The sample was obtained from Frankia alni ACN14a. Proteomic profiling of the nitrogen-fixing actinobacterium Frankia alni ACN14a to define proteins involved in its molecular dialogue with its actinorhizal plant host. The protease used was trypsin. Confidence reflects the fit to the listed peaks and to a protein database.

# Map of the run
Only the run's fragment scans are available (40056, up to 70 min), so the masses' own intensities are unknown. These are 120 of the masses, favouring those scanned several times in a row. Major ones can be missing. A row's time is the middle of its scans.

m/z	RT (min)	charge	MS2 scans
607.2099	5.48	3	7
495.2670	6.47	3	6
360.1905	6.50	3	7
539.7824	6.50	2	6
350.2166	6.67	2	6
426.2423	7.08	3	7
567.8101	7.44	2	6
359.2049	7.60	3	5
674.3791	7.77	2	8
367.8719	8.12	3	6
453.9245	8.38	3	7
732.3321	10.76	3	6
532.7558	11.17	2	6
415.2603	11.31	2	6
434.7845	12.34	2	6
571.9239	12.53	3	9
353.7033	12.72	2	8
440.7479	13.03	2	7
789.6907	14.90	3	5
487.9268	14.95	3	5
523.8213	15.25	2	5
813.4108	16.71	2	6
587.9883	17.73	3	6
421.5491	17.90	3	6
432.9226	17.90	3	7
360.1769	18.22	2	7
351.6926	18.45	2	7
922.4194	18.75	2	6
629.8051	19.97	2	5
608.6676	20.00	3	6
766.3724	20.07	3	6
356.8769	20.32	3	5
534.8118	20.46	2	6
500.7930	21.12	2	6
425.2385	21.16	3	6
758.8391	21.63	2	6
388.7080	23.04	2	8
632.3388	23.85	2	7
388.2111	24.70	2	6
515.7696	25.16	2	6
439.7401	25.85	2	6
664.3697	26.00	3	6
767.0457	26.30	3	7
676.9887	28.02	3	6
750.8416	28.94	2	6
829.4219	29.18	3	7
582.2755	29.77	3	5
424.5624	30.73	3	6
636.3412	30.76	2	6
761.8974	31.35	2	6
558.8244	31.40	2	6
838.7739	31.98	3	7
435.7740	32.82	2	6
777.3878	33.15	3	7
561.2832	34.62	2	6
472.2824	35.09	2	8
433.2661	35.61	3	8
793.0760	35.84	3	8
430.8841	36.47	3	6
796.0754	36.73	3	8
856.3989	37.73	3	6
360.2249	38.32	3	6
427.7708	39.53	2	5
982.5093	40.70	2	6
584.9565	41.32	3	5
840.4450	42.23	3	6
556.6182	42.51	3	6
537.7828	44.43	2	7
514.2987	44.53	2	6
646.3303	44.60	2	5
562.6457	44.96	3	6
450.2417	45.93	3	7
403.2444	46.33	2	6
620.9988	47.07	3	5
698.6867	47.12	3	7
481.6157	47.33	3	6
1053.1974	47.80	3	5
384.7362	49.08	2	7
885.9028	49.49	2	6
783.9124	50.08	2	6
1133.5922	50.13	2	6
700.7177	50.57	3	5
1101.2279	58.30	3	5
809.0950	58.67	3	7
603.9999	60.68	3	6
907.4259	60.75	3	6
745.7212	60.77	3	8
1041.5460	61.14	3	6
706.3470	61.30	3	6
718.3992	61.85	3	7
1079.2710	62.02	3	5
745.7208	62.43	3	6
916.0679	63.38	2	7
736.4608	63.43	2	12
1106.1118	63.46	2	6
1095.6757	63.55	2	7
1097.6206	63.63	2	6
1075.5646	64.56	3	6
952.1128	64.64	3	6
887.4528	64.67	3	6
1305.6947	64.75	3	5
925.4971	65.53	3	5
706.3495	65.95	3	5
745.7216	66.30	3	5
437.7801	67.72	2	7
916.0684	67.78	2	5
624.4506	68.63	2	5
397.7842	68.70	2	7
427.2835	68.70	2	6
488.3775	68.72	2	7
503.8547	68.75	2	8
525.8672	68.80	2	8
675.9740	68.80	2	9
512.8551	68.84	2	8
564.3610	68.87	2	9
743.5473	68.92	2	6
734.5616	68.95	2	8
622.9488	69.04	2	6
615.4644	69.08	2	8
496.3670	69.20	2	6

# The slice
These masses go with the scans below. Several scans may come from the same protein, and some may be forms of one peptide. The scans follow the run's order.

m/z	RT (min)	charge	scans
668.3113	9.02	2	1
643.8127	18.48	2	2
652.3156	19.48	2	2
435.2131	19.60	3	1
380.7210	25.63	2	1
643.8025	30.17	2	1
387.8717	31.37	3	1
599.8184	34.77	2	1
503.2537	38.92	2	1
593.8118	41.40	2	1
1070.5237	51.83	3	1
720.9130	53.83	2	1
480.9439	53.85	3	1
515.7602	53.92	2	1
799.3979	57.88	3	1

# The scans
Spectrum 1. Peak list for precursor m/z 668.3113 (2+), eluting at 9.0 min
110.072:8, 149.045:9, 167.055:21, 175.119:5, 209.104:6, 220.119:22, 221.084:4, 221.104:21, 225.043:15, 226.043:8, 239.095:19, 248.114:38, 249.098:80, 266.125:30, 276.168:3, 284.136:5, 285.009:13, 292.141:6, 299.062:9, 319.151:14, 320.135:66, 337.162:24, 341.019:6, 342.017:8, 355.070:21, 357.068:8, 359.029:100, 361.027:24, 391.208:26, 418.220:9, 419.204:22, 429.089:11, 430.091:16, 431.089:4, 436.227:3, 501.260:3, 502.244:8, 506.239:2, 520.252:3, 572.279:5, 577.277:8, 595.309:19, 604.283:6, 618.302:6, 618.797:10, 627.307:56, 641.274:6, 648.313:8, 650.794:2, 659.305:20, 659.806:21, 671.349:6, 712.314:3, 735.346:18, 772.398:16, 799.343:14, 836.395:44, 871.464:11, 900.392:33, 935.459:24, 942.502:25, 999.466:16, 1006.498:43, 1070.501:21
Fragment annotation:
* 175.119 = y1 +R
* 276.168 = y2 +T
* 641.274 = y5 +AM(ox)M(ox)
* 712.314 = y6 +A
* 799.343 = y7 +S
* 900.392 = y8 +T
* 999.466 = y9 +V
* 1070.501 = y10 +A
* 604.283 = y11++ +H
* 266.125 = b2 +QH
* 337.162 = b3 +A
* 436.227 = b4 +V
* 506.239 = y4-CH4SO
* 577.277 = y5-CH4SO
* 648.313 = y6-CH4SO
* 735.346 = y7-CH4SO
* 836.395 = y8-CH4SO
* 935.459 = y9-CH4SO
* 1006.498 = y10-CH4SO
* 572.279 = y11-CH4SO++
* 248.114 = b2-H2O
* 249.098 = b2-NH3
* 319.151 = b3-H2O
* 320.135 = b3-NH3
* 418.220 = b4-H2O
* 419.204 = b4-NH3
* 520.252 = b5-NH3
* 659.305 = precursor-H2O++
* 659.806 = precursor-NH3++
* 110.072 = imm(H)
Likeliest peptide: QHAVTSAAM(ox)M(ox)TR
Confidence: 0.99
Other contenders: none found
Protein: methylmalonyl-CoA mutase (mutA, Q0RFZ7)

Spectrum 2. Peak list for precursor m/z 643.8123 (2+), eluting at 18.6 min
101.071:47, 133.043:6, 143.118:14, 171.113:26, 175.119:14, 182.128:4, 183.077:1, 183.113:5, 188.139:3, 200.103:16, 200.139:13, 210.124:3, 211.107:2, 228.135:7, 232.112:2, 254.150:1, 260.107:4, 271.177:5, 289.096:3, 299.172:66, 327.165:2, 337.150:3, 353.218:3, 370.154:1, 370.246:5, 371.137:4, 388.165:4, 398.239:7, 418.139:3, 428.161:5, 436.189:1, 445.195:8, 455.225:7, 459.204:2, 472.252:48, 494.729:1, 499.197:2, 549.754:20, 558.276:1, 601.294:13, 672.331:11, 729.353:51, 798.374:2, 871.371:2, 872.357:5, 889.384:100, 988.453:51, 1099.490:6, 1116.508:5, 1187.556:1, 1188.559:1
Fragment annotation:
* 175.119 = y1 +R
* 472.252 = y4 +PAE
* 601.294 = y5 +E
* 672.331 = y6 +A
* 729.353 = y7 +G
* 889.384 = y8 +C(cam)
* 445.195 = y8++
* 988.453 = y9 +V
* 494.729 = y9++
* 1116.508 = y10 +Q
* 1187.556 = y11 +A
* 171.113 = b2 +VA
* 299.172 = b3 +Q
* 398.239 = b4 +V
* 558.276 = b5 +C(cam)
* 455.225 = y4-NH3
* 871.371 = y8-H2O
* 872.357 = y8-NH3
* 436.189 = y8-H2O++
* 1099.490 = y10-NH3
* 549.754 = y10-H2O++
* 143.118 = a2
* 271.177 = a3
* 370.246 = a4
* 200.103 = int AQ
* 200.139 = int QV-CO
* 228.135 = int QV
* 232.112 = int VC(cam)-CO
* 260.107 = int VC(cam)
* 289.096 = int C(cam)GA
* 388.165 = int QVC(cam)
* 418.139 = int C(cam)GAE
* 459.204 = int AQVC(cam)
* 101.071 = imm(Q)
* 133.043 = imm(C(cam))
* 1188.559 = y11 iso1
Likeliest peptide: VAQVC(cam)GAEPAER
Confidence: 0.99
Other contenders: none found
Protein: methylmalonyl-CoA mutase (mutA, Q0RFZ7)

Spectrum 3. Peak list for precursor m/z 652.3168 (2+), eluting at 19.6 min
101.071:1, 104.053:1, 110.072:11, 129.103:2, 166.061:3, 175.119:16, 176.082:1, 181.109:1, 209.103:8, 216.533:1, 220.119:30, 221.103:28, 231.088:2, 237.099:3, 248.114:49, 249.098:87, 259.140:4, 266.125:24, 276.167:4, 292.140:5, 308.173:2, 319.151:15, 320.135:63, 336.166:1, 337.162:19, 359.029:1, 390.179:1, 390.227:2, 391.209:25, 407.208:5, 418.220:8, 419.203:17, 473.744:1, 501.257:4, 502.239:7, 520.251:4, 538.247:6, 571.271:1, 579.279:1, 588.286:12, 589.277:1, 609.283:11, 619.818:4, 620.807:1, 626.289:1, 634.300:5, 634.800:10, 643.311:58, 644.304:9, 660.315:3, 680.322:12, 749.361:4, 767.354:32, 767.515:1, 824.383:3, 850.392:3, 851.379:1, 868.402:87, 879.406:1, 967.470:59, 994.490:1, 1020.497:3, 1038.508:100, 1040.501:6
Against scan 1, this peptide measures about 31.99 Da lighter. Recurring here: scan 1's b2, b3, y1 and y2. Shifted by that mass: scan 1's y5 to 609.283, y6 to 680.322, y7 to 767.354, y8 to 868.402, y9 to 967.470.
Fragment annotation:
* 175.119 = y1 +R
* 276.167 = y2 +T
* 407.208 = y3 +M
* 538.247 = y4 +M
* 609.283 = y5 +A
* 680.322 = y6 +A
* 767.354 = y7 +S
* 868.402 = y8 +T
* 967.470 = y9 +V
* 1038.508 = y10 +A
* 588.286 = y11++ +H
* 266.125 = b2 +QH
* 337.162 = b3 +A
* 259.140 = y2-NH3
* 390.179 = y3-NH3
* 850.392 = y8-H2O
* 851.379 = y8-NH3
* 1020.497 = y10-H2O
* 579.279 = y11-H2O++
* 248.114 = b2-H2O
* 249.098 = b2-NH3
* 319.151 = b3-H2O
* 320.135 = b3-NH3
* 418.220 = b4-H2O
* 419.203 = b4-NH3
* 520.251 = b5-NH3
* 749.361 = b8-NH3
* 879.406 = b9-H2O
* 101.071 = a1
* 643.311 = precursor-H2O++
* 181.109 = int HA-CO
* 209.103 = int HA
* 308.173 = int HAV
* 104.053 = imm(M)
* 110.072 = imm(H)
Likeliest peptide: QHAVTSAAMMTR
Confidence: 0.99
Other contenders: none found
Protein: methylmalonyl-CoA mutase (mutA, Q0RFZ7)

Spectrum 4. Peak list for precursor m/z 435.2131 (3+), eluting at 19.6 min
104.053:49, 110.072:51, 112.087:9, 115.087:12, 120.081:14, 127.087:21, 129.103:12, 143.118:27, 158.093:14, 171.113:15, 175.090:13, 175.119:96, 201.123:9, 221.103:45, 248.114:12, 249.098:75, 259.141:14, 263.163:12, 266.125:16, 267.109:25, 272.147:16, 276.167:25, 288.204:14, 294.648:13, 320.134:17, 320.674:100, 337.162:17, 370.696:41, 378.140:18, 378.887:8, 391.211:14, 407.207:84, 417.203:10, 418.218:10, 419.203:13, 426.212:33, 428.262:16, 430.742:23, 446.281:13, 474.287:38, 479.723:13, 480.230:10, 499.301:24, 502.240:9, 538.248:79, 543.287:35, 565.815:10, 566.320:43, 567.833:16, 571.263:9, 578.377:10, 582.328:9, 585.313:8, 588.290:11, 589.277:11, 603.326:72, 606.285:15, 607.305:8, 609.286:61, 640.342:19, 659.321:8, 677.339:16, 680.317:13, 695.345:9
Same neutral mass as scan 3, at another charge and at about the same time. Shared peaks include that scan's b3, y1, y2, y3, y4, y5, y6 and y11++.
Fragment annotation:
* 175.119 = y1 +R
* 276.167 = y2 +T
* 407.207 = y3 +M
* 538.248 = y4 +M
* 609.286 = y5 +A
* 680.317 = y6 +A
* 588.290 = y11++
* 266.125 = b2 +QH
* 337.162 = b3 +A
* 695.345 = b7
* 158.093 = y1-NH3
* 259.141 = y2-NH3
* 248.114 = b2-H2O
* 249.098 = b2-NH3
* 320.134 = b3-NH3
* 418.218 = b4-H2O
* 419.203 = b4-NH3
* 677.339 = b7-H2O
* 143.118 = int AV-CO
* 171.113 = int AV
* 201.123 = int VT
* 104.053 = imm(M)
* 110.072 = imm(H)
* 112.087 = imm(R-NH3)
Likeliest peptide: QHAVTSAAMMTR
Confidence: 0.99
Other contenders: none found
Protein: methylmalonyl-CoA mutase (mutA, Q0RFZ7)

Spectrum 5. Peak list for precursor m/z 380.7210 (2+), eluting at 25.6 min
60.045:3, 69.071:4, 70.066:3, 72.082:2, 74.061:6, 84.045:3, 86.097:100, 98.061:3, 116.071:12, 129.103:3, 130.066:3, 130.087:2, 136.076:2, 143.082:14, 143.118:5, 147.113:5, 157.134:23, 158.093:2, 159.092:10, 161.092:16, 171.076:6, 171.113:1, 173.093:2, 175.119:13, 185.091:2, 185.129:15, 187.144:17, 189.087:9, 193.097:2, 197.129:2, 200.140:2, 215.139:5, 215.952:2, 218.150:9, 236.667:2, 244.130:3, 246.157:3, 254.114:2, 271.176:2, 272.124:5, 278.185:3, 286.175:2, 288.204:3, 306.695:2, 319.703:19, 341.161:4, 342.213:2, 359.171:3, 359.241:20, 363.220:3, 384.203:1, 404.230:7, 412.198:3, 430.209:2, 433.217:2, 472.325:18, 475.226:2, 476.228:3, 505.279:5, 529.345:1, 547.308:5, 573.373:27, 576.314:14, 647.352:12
Fragment annotation:
* 147.113 = y1 +K
* 218.150 = y2 +A
* 404.230 = y3 +W
* 505.279 = y4 +T
* 576.314 = y5 +A
* 647.352 = y6 +A
* 185.129 = b2 +IA
* 129.103 = y1-H2O
* 130.087 = y1-NH3
* 200.140 = y2-H2O
* 157.134 = a2
* 143.082 = int AA
* 173.093 = int AT
* 244.130 = int AAT
* 341.161 = int ATW-H2O
* 359.171 = int ATW
* 430.209 = int AATW
* 74.061 = imm(T)
* 86.097 = imm(L/I)
* 159.092 = imm(W)
Likeliest peptide: IAATWAK
Confidence: 0.99
Other contenders: none found
Protein: methylmalonyl-CoA mutase (mutA, Q0RFZ7)

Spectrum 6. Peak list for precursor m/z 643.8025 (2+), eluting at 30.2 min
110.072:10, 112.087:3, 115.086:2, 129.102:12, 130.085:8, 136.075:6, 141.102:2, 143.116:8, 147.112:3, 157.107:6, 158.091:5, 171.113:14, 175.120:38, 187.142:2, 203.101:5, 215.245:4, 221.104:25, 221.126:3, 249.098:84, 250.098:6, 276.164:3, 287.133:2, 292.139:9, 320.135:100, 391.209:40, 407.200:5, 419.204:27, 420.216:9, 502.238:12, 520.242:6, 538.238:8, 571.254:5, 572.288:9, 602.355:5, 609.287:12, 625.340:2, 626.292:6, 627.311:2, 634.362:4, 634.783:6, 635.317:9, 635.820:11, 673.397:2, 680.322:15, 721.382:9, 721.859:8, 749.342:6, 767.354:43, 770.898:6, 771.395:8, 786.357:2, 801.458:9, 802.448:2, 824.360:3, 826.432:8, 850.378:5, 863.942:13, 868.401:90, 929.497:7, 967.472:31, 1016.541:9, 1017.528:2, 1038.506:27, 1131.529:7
Relative to scan 4, this peptide measures about 17.03 Da lighter. Shared peaks include scan 4's y1, y2, y5 and y6. Shifted by that mass: scan 4's b2 to 249.098, b3 to 320.135.
Fragment annotation:
* 175.120 = y1 +R
* 276.164 = y2 +T
* 609.287 = y5 +AMM
* 680.322 = y6 +A
* 767.354 = y7 +S
* 868.401 = y8 +T
* 967.472 = y9 +V
* 1038.506 = y10 +A
* 249.098 = b2 +(pyro)-QH
* 320.135 = b3 +A
* 419.204 = b4 +V
* 157.107 = y1-H2O
* 158.091 = y1-NH3
* 749.342 = y7-H2O
* 502.238 = b5-H2O
* 221.104 = a2
* 292.139 = a3
* 391.209 = a4
* 143.116 = int AV-CO
* 171.113 = int AV
* 110.072 = imm(H)
* 112.087 = imm(R-NH3)
Likeliest peptide: (pyro)-QHAVTSAAMMTR
Confidence: 0.99
Other contenders: none found
Protein: methylmalonyl-CoA mutase (mutA, Q0RFZ7)

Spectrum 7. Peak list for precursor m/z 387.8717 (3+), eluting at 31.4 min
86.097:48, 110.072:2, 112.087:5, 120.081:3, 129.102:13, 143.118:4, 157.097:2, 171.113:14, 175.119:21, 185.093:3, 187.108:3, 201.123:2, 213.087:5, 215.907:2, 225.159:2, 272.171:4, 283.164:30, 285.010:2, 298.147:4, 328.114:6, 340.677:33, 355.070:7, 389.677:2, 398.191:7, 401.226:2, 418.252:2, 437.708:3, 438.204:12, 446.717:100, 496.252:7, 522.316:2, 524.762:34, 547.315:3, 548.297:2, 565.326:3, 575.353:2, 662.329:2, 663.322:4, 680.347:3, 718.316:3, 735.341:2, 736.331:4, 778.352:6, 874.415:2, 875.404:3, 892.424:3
Fragment annotation:
* 175.119 = y1 +R
* 418.252 = y3 +SR
* 565.326 = y4 +F
* 283.164 = y4++
* 680.347 = y5 +D
* 340.677 = y5++
* 398.191 = y6++ +D
* 892.424 = y7 +P
* 446.717 = y7++
* 298.147 = y7+++
* 496.252 = y8++ +V
* 524.762 = y9++ +G
* 171.113 = b2 +LG
* 401.226 = y3-NH3
* 547.315 = y4-H2O
* 548.297 = y4-NH3
* 663.322 = y5-NH3
* 778.352 = y6-NH3
* 389.677 = y6-NH3++
* 874.415 = y7-H2O
* 875.404 = y7-NH3
* 437.708 = y7-H2O++
* 438.204 = y7-NH3++
* 143.118 = a2
* 129.102 = int GV-CO
* 157.097 = int GV
* 185.093 = int PD-CO
* 213.087 = int PD
* 328.114 = int PDD
* 718.316 = int PDDFSR
* 86.097 = imm(L/I)
* 112.087 = imm(R-NH3)
* 120.081 = imm(F)
Likeliest peptide: LGVPDDFSRR
Confidence: 0.99
Other contenders: none found
Protein: methylmalonyl-CoA mutase (mutA, Q0RFZ7)

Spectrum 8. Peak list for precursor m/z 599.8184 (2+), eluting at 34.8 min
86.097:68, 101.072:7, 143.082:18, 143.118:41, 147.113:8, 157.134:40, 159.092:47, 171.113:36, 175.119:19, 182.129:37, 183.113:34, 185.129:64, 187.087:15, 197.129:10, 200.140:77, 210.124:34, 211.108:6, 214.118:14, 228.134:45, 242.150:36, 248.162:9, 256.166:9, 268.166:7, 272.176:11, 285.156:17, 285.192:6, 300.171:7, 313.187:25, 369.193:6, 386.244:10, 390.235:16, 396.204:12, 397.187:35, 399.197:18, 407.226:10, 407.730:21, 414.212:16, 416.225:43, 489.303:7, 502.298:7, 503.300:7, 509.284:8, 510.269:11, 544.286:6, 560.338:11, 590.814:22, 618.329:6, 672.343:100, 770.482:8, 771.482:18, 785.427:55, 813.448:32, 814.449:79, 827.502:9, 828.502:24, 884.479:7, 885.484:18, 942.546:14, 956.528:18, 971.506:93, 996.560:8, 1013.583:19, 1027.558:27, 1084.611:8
Fragment annotation:
* 175.119 = y1 +R
* 416.225 = y4 +PGS
* 544.286 = y5 +Q
* 672.343 = y7 +AG
* 785.427 = y8 +L
* 971.506 = y9 +W
* 228.134 = b2 +QV
* 414.212 = b3 +W
* 399.197 = y4-NH3
* 210.124 = b2-H2O
* 211.108 = b2-NH3
* 396.204 = b3-H2O
* 397.187 = b3-NH3
* 509.284 = b4-H2O
* 510.269 = b4-NH3
* 101.072 = a1
* 200.140 = a2
* 590.814 = precursor-H2O++
* 242.150 = int LAG
* 272.176 = int WL-CO
* 300.171 = int WL
* 86.097 = imm(L/I)
* 159.092 = imm(W)
Likeliest peptide: QVWLAGQPGSR
Confidence: 0.99
Other contenders: none found
Protein: methylmalonyl-CoA mutase (mutA, Q0RFZ7)
Probable co-eluting peptide: IAANGPLAVAATK, 2+, precursor 598.85. Ions: y1 147.113, b2 185.129, y2 248.162, b3 256.166, y4 390.235, y5 489.303, y6 560.338, y8 770.482, y9 827.502

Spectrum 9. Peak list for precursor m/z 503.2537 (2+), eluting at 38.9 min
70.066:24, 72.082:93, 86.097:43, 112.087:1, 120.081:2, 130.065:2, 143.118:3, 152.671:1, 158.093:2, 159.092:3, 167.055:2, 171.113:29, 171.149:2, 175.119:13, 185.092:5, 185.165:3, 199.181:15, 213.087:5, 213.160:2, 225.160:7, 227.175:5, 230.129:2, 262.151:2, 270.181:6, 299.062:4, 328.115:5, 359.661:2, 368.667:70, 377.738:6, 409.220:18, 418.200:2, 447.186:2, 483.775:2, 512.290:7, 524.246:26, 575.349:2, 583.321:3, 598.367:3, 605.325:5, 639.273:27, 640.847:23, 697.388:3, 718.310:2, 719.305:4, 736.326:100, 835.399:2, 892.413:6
Against scan 7, the neutral mass is about 156.10 Da lighter. Shared peaks include scan 7's b2 and y1. Moved by the same mass, divided by the ion's charge: that scan's y3 to 262.151 (y2 here), y4 to 409.220 (y3 here), y5 to 524.246 (y4 here), y7 to 736.326 (y6 here), y7++ to 368.667 (y6++ here).
Fragment annotation:
* 175.119 = y1 +R
* 262.151 = y2 +S
* 409.220 = y3 +F
* 524.246 = y4 +D
* 639.273 = y5 +D
* 736.326 = y6 +P
* 368.667 = y6++
* 835.399 = y7 +V
* 418.200 = y7++
* 892.413 = y8 +G
* 171.113 = b2 +LG
* 270.181 = b3 +V
* 158.093 = y1-NH3
* 718.310 = y6-H2O
* 719.305 = y6-NH3
* 359.661 = y6-H2O++
* 143.118 = a2
* 185.092 = int PD-CO
* 213.087 = int PD
* 328.115 = int PDD
* 70.066 = imm(P)
* 72.082 = imm(V)
* 86.097 = imm(L/I)
* 112.087 = imm(R-NH3)
* 120.081 = imm(F)
Likeliest peptide: LGVPDDFSR
Confidence: 0.99
Other contenders: none found
Protein: methylmalonyl-CoA mutase (mutA, Q0RFZ7)

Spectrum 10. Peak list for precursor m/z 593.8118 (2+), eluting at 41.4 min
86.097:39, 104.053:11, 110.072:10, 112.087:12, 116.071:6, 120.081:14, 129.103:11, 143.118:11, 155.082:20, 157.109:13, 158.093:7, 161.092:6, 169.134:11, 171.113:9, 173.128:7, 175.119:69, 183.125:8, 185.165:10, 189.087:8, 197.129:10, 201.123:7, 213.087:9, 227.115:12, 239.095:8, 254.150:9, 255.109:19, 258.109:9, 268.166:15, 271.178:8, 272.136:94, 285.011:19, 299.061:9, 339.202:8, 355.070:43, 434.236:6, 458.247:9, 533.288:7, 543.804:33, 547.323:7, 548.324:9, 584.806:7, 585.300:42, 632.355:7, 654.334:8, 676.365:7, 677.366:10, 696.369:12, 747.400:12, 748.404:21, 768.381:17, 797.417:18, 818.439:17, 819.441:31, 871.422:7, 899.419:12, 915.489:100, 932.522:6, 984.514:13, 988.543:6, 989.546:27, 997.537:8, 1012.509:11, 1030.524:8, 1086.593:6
Fragment annotation:
* 175.119 = y1 +R
* 533.288 = y4 +NML
* 632.355 = y5 +V
* 818.439 = y6 +W
* 915.489 = y7 +P
* 458.247 = y7++
* 1030.524 = y8 +D
* 272.136 = b2 +RD
* 654.334 = b5 +PWV
* 768.381 = b6 +N
* 899.419 = b7 +M
* 1012.509 = b8 +L
* 157.109 = y1-H2O
* 158.093 = y1-NH3
* 271.178 = y2-NH3
* 255.109 = b2-NH3
* 871.422 = a7
* 984.514 = a8
* 584.806 = precursor-H2O++
* 585.300 = precursor-NH3++
* 213.087 = int DP
* 86.097 = imm(L/I)
* 104.053 = imm(M)
* 112.087 = imm(R-NH3)
Likeliest peptide: RDPWVNMLR
Confidence: 0.99
Other contenders: none found
Protein: methylmalonyl-CoA mutase (mutA, Q0RFZ7)

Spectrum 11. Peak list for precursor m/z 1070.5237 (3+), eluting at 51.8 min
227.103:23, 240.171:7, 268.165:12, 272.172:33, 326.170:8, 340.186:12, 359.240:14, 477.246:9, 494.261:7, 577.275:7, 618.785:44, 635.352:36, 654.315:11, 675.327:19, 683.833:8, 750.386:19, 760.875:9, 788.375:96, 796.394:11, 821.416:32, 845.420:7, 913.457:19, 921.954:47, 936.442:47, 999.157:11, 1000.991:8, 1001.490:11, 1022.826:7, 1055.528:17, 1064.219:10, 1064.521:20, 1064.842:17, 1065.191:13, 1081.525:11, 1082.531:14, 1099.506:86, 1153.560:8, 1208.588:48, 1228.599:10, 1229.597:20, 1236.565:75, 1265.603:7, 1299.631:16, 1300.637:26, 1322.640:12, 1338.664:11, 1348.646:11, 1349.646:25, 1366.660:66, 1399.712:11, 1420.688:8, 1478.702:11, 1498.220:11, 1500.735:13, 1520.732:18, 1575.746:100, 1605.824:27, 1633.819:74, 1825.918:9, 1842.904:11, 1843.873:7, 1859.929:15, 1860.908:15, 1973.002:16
Fragment annotation:
* 359.240 = y3 +ALR
* 635.352 = y5 +FE
* 821.416 = y7 +AD
* 936.442 = y8 +D
* 1099.506 = y9 +Y
* 1236.565 = y10 +H
* 618.785 = y10++
* 1349.646 = y11 +I
* 675.327 = y11++
* 1478.702 = y12 +E
* 1575.746 = y13 +P
* 788.375 = y13++
* 1842.904 = y16 +PGL
* 921.954 = y16++
* 1000.991 = y18++ +GT
* 1498.220 = y27++
* 999.157 = y27+++
* 1022.826 = y28+++ +A
* 796.394 = b8
* 1208.588 = b12
* 1265.603 = b13 +G
* 1366.660 = b14 +T
* 683.833 = b14++
* 1520.732 = b16 +PG
* 760.875 = b16++
* 1633.819 = b17 +L
* 1859.929 = b19 +PE
* 1973.002 = b20 +I
* 1055.528 = b21++ +H
* 1348.646 = b14-H2O
* 1338.664 = a14
* 1605.824 = a17
* 1064.521 = precursor-NH3+++
* 227.103 = int PE
* 268.165 = int PGL
* 340.186 = int LPE
* 477.246 = int PEIH
* 494.261 = int PGLPE
* 1001.490 = y18++ iso1
Likeliest peptide: AAAPAEERPTVDGTPGLPEIHYDADFEALR as its M+1 isotope
Confidence: 0.99
Other contenders: none found
Protein: methylmalonyl-CoA mutase (mutA, Q0RFZ7)

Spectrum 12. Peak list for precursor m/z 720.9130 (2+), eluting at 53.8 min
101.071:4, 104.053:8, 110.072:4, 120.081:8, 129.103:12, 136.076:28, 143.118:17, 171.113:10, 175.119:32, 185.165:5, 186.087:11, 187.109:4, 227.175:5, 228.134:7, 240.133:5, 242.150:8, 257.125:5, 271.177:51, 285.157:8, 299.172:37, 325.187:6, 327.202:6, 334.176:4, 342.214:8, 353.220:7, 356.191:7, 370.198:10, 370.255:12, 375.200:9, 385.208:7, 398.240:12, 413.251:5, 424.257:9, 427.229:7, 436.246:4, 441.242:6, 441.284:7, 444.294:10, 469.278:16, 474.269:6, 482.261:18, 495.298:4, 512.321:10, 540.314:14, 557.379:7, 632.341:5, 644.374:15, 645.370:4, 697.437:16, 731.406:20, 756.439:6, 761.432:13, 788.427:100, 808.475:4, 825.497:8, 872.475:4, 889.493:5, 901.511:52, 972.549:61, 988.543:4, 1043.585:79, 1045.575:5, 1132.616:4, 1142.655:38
Fragment annotation:
* 175.119 = y1 +R
* 375.200 = y3 +AE
* 474.269 = y4 +V
* 644.374 = y6 +GL
* 731.406 = y7 +S
* 788.427 = y8 +G
* 901.511 = y9 +L
* 972.549 = y10 +A
* 1043.585 = y11 +A
* 1142.655 = y12 +V
* 186.087 = b3 +AGG
* 299.172 = b4 +I
* 398.240 = b5 +V
* 469.278 = b6 +A
* 540.314 = b7 +A
* 101.071 = a2
* 271.177 = a4
* 441.284 = a6
* 512.321 = a7
* 228.134 = int GGI
* 242.150 = int VAA
* 327.202 = int GGIV
Likeliest peptide: AGGIVAALGSGLVAER
Confidence: 0.99
Other contenders: none found
Protein: methylmalonyl-CoA mutase (mutA, Q0RFZ7)
Probable co-eluting peptide: GLKFDAISMSGYQGM(ox)LGLVR, 3+, precursor 720.37. Ions: b2 171.113, y4 444.294, y5 557.379, b6 632.341, y7 761.432, y8 889.493

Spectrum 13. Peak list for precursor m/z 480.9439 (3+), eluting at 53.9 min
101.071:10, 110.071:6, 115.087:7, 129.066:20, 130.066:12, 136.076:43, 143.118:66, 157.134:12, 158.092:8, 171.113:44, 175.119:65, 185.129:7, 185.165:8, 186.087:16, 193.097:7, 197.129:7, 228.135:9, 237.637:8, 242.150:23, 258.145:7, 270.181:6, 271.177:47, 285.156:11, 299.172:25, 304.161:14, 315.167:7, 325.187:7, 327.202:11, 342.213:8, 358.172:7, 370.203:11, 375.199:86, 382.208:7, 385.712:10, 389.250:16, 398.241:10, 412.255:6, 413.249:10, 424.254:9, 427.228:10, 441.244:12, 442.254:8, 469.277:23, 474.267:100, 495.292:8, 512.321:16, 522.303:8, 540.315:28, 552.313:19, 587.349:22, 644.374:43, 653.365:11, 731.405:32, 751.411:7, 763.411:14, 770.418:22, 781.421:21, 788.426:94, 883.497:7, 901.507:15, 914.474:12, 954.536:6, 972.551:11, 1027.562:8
Same neutral mass as scan 12, at another charge and at about the same time. The peaks in common include that scan's y1, y3, y4, y6, y7, y8, y9 and y10.
Fragment annotation:
* 175.119 = y1 +R
* 304.161 = y2 +E
* 375.199 = y3 +A
* 474.267 = y4 +V
* 237.637 = y4++
* 587.349 = y5 +L
* 644.374 = y6 +G
* 731.405 = y7 +S
* 788.426 = y8 +G
* 901.507 = y9 +L
* 972.551 = y10 +A
* 129.066 = b2 +AG
* 186.087 = b3 +G
* 299.172 = b4 +I
* 398.241 = b5 +V
* 469.277 = b6 +A
* 540.315 = b7 +A
* 358.172 = y3-NH3
* 770.418 = y8-H2O
* 385.712 = y8-H2O++
* 883.497 = y9-H2O
* 442.254 = y9-H2O++
* 954.536 = y10-H2O
* 101.071 = a2
* 158.092 = a3
* 271.177 = a4
* 512.321 = a7
* 143.118 = int GI-CO
* 157.134 = int AL-CO
* 171.113 = int GI
* 185.129 = int AL
* 228.135 = int GGI
* 242.150 = int VAA
* 258.145 = int LGS
* 270.181 = int GIV
* 315.167 = int LGSG
* 327.202 = int GGIV
Likeliest peptide: AGGIVAALGSGLVAER
Confidence: 0.99
Other contenders: none found
Protein: methylmalonyl-CoA mutase (mutA, Q0RFZ7)

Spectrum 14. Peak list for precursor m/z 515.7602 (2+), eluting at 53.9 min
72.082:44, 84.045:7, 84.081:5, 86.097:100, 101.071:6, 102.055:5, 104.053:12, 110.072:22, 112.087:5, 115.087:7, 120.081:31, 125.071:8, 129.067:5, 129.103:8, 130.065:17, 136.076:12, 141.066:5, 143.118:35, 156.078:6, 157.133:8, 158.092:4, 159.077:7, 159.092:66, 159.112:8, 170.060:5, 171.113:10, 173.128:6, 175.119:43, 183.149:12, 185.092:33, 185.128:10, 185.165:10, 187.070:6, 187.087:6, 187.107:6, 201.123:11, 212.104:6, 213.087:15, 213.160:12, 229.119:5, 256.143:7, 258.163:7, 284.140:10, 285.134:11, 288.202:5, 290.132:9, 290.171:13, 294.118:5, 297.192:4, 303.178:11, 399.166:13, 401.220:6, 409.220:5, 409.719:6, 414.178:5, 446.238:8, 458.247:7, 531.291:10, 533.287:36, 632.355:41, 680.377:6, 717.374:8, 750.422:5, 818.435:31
Compared with scan 10, the neutral mass is about 156.10 Da lighter. Shared peaks include scan 10's y1, y4, y5, y6 and y7++.
Fragment annotation:
* 175.119 = y1 +R
* 288.202 = y2 +L
* 533.287 = y4 +NM
* 632.355 = y5 +V
* 818.435 = y6 +W
* 409.719 = y6++
* 458.247 = y7++ +P
* 213.087 = b2 +DP
* 399.166 = b3 +W
* 158.092 = y1-NH3
* 185.092 = a2
* 256.143 = int PW-CO
* 284.140 = int PW
* 72.082 = imm(V)
* 86.097 = imm(L/I)
* 104.053 = imm(M)
* 112.087 = imm(R-NH3)
* 159.092 = imm(W)
Likeliest peptide: DPWVNMLR
Confidence: 0.99
Other contenders: none found
Protein: methylmalonyl-CoA mutase (mutA, Q0RFZ7)

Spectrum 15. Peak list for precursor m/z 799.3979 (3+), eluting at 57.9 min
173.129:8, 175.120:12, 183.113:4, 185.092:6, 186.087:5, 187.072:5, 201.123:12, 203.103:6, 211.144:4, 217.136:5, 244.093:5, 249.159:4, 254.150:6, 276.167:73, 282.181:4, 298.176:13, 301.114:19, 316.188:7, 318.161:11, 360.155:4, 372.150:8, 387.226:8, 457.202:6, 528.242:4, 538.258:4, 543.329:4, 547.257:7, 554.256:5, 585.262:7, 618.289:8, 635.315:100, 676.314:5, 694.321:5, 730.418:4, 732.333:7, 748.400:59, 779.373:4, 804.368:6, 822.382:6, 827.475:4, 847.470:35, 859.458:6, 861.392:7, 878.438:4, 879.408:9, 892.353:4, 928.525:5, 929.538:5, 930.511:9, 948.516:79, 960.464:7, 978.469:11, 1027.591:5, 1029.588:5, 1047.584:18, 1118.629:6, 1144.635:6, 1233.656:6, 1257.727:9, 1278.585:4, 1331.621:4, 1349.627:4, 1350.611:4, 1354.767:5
Fragment annotation:
* 175.120 = y1 +R
* 276.167 = y2 +T
* 538.258 = y4 +FD
* 635.315 = y5 +P
* 318.161 = y5++
* 748.400 = y6 +L
* 847.470 = y7 +V
* 948.516 = y8 +T
* 1047.584 = y9 +V
* 1118.629 = y10 +A
* 1233.656 = y11 +D
* 203.103 = b2 +TT
* 316.188 = b3 +L
* 387.226 = b4 +A
* 547.257 = b5 +C(cam)
* 694.321 = b6 +F
* 822.382 = b8 +GA
* 879.408 = b9 +G
* 978.469 = b10 +V
* 1278.585 = b14
* 1349.627 = b15 +A
* 618.289 = y5-NH3
* 930.511 = y8-H2O
* 1029.588 = y9-H2O
* 185.092 = b2-H2O
* 298.176 = b3-H2O
* 676.314 = b6-H2O
* 804.368 = b8-H2O
* 861.392 = b9-H2O
* 960.464 = b10-H2O
* 1331.621 = b15-H2O
* 173.129 = int VT-CO
* 183.113 = int VT-H2O
* 186.087 = int GAG
* 187.072 = int AD
* 201.123 = int VT
* 211.144 = int LP
* 244.093 = int GAD
* 301.114 = int GGAD
* 360.155 = int PFD
Likeliest peptide: TTLAC(cam)FGAGVGGADAVTVLPFDTR
Confidence: 0.90
Other contenders: none found
Protein: methylmalonyl-CoA mutase (mutA, Q0RFZ7)

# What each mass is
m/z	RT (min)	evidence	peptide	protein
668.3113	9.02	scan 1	QHAVTSAAM(ox)M(ox)TR	mutA
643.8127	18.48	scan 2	VAQVC(cam)GAEPAER	mutA
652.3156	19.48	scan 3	QHAVTSAAMMTR	mutA
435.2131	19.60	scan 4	QHAVTSAAMMTR	mutA
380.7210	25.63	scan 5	IAATWAK	mutA
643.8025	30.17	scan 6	(pyro)-QHAVTSAAMMTR	mutA
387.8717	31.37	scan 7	LGVPDDFSRR	mutA
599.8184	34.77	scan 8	QVWLAGQPGSR	mutA
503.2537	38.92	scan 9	LGVPDDFSR	mutA
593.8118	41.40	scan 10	RDPWVNMLR	mutA
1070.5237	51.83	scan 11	AAAPAEERPTVDGTPGLPEIHYDADFEALR as its M+1 isotope	mutA
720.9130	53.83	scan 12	AGGIVAALGSGLVAER	mutA
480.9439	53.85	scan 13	AGGIVAALGSGLVAER	mutA
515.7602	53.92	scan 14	DPWVNMLR	mutA
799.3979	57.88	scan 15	TTLAC(cam)FGAGVGGADAVTVLPFDTR	mutA

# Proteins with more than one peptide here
- Scans 1, 2, 3, 4, 5, 6, 7, 8, 9, 10, 11, 12, 13, 14 and 15: 11 peptides of methylmalonyl-CoA mutase (mutA, Q0RFZ7). These scans cover residues 299-310, 314-368, 417-439, 468-497 and 592-602 of its 635 residues.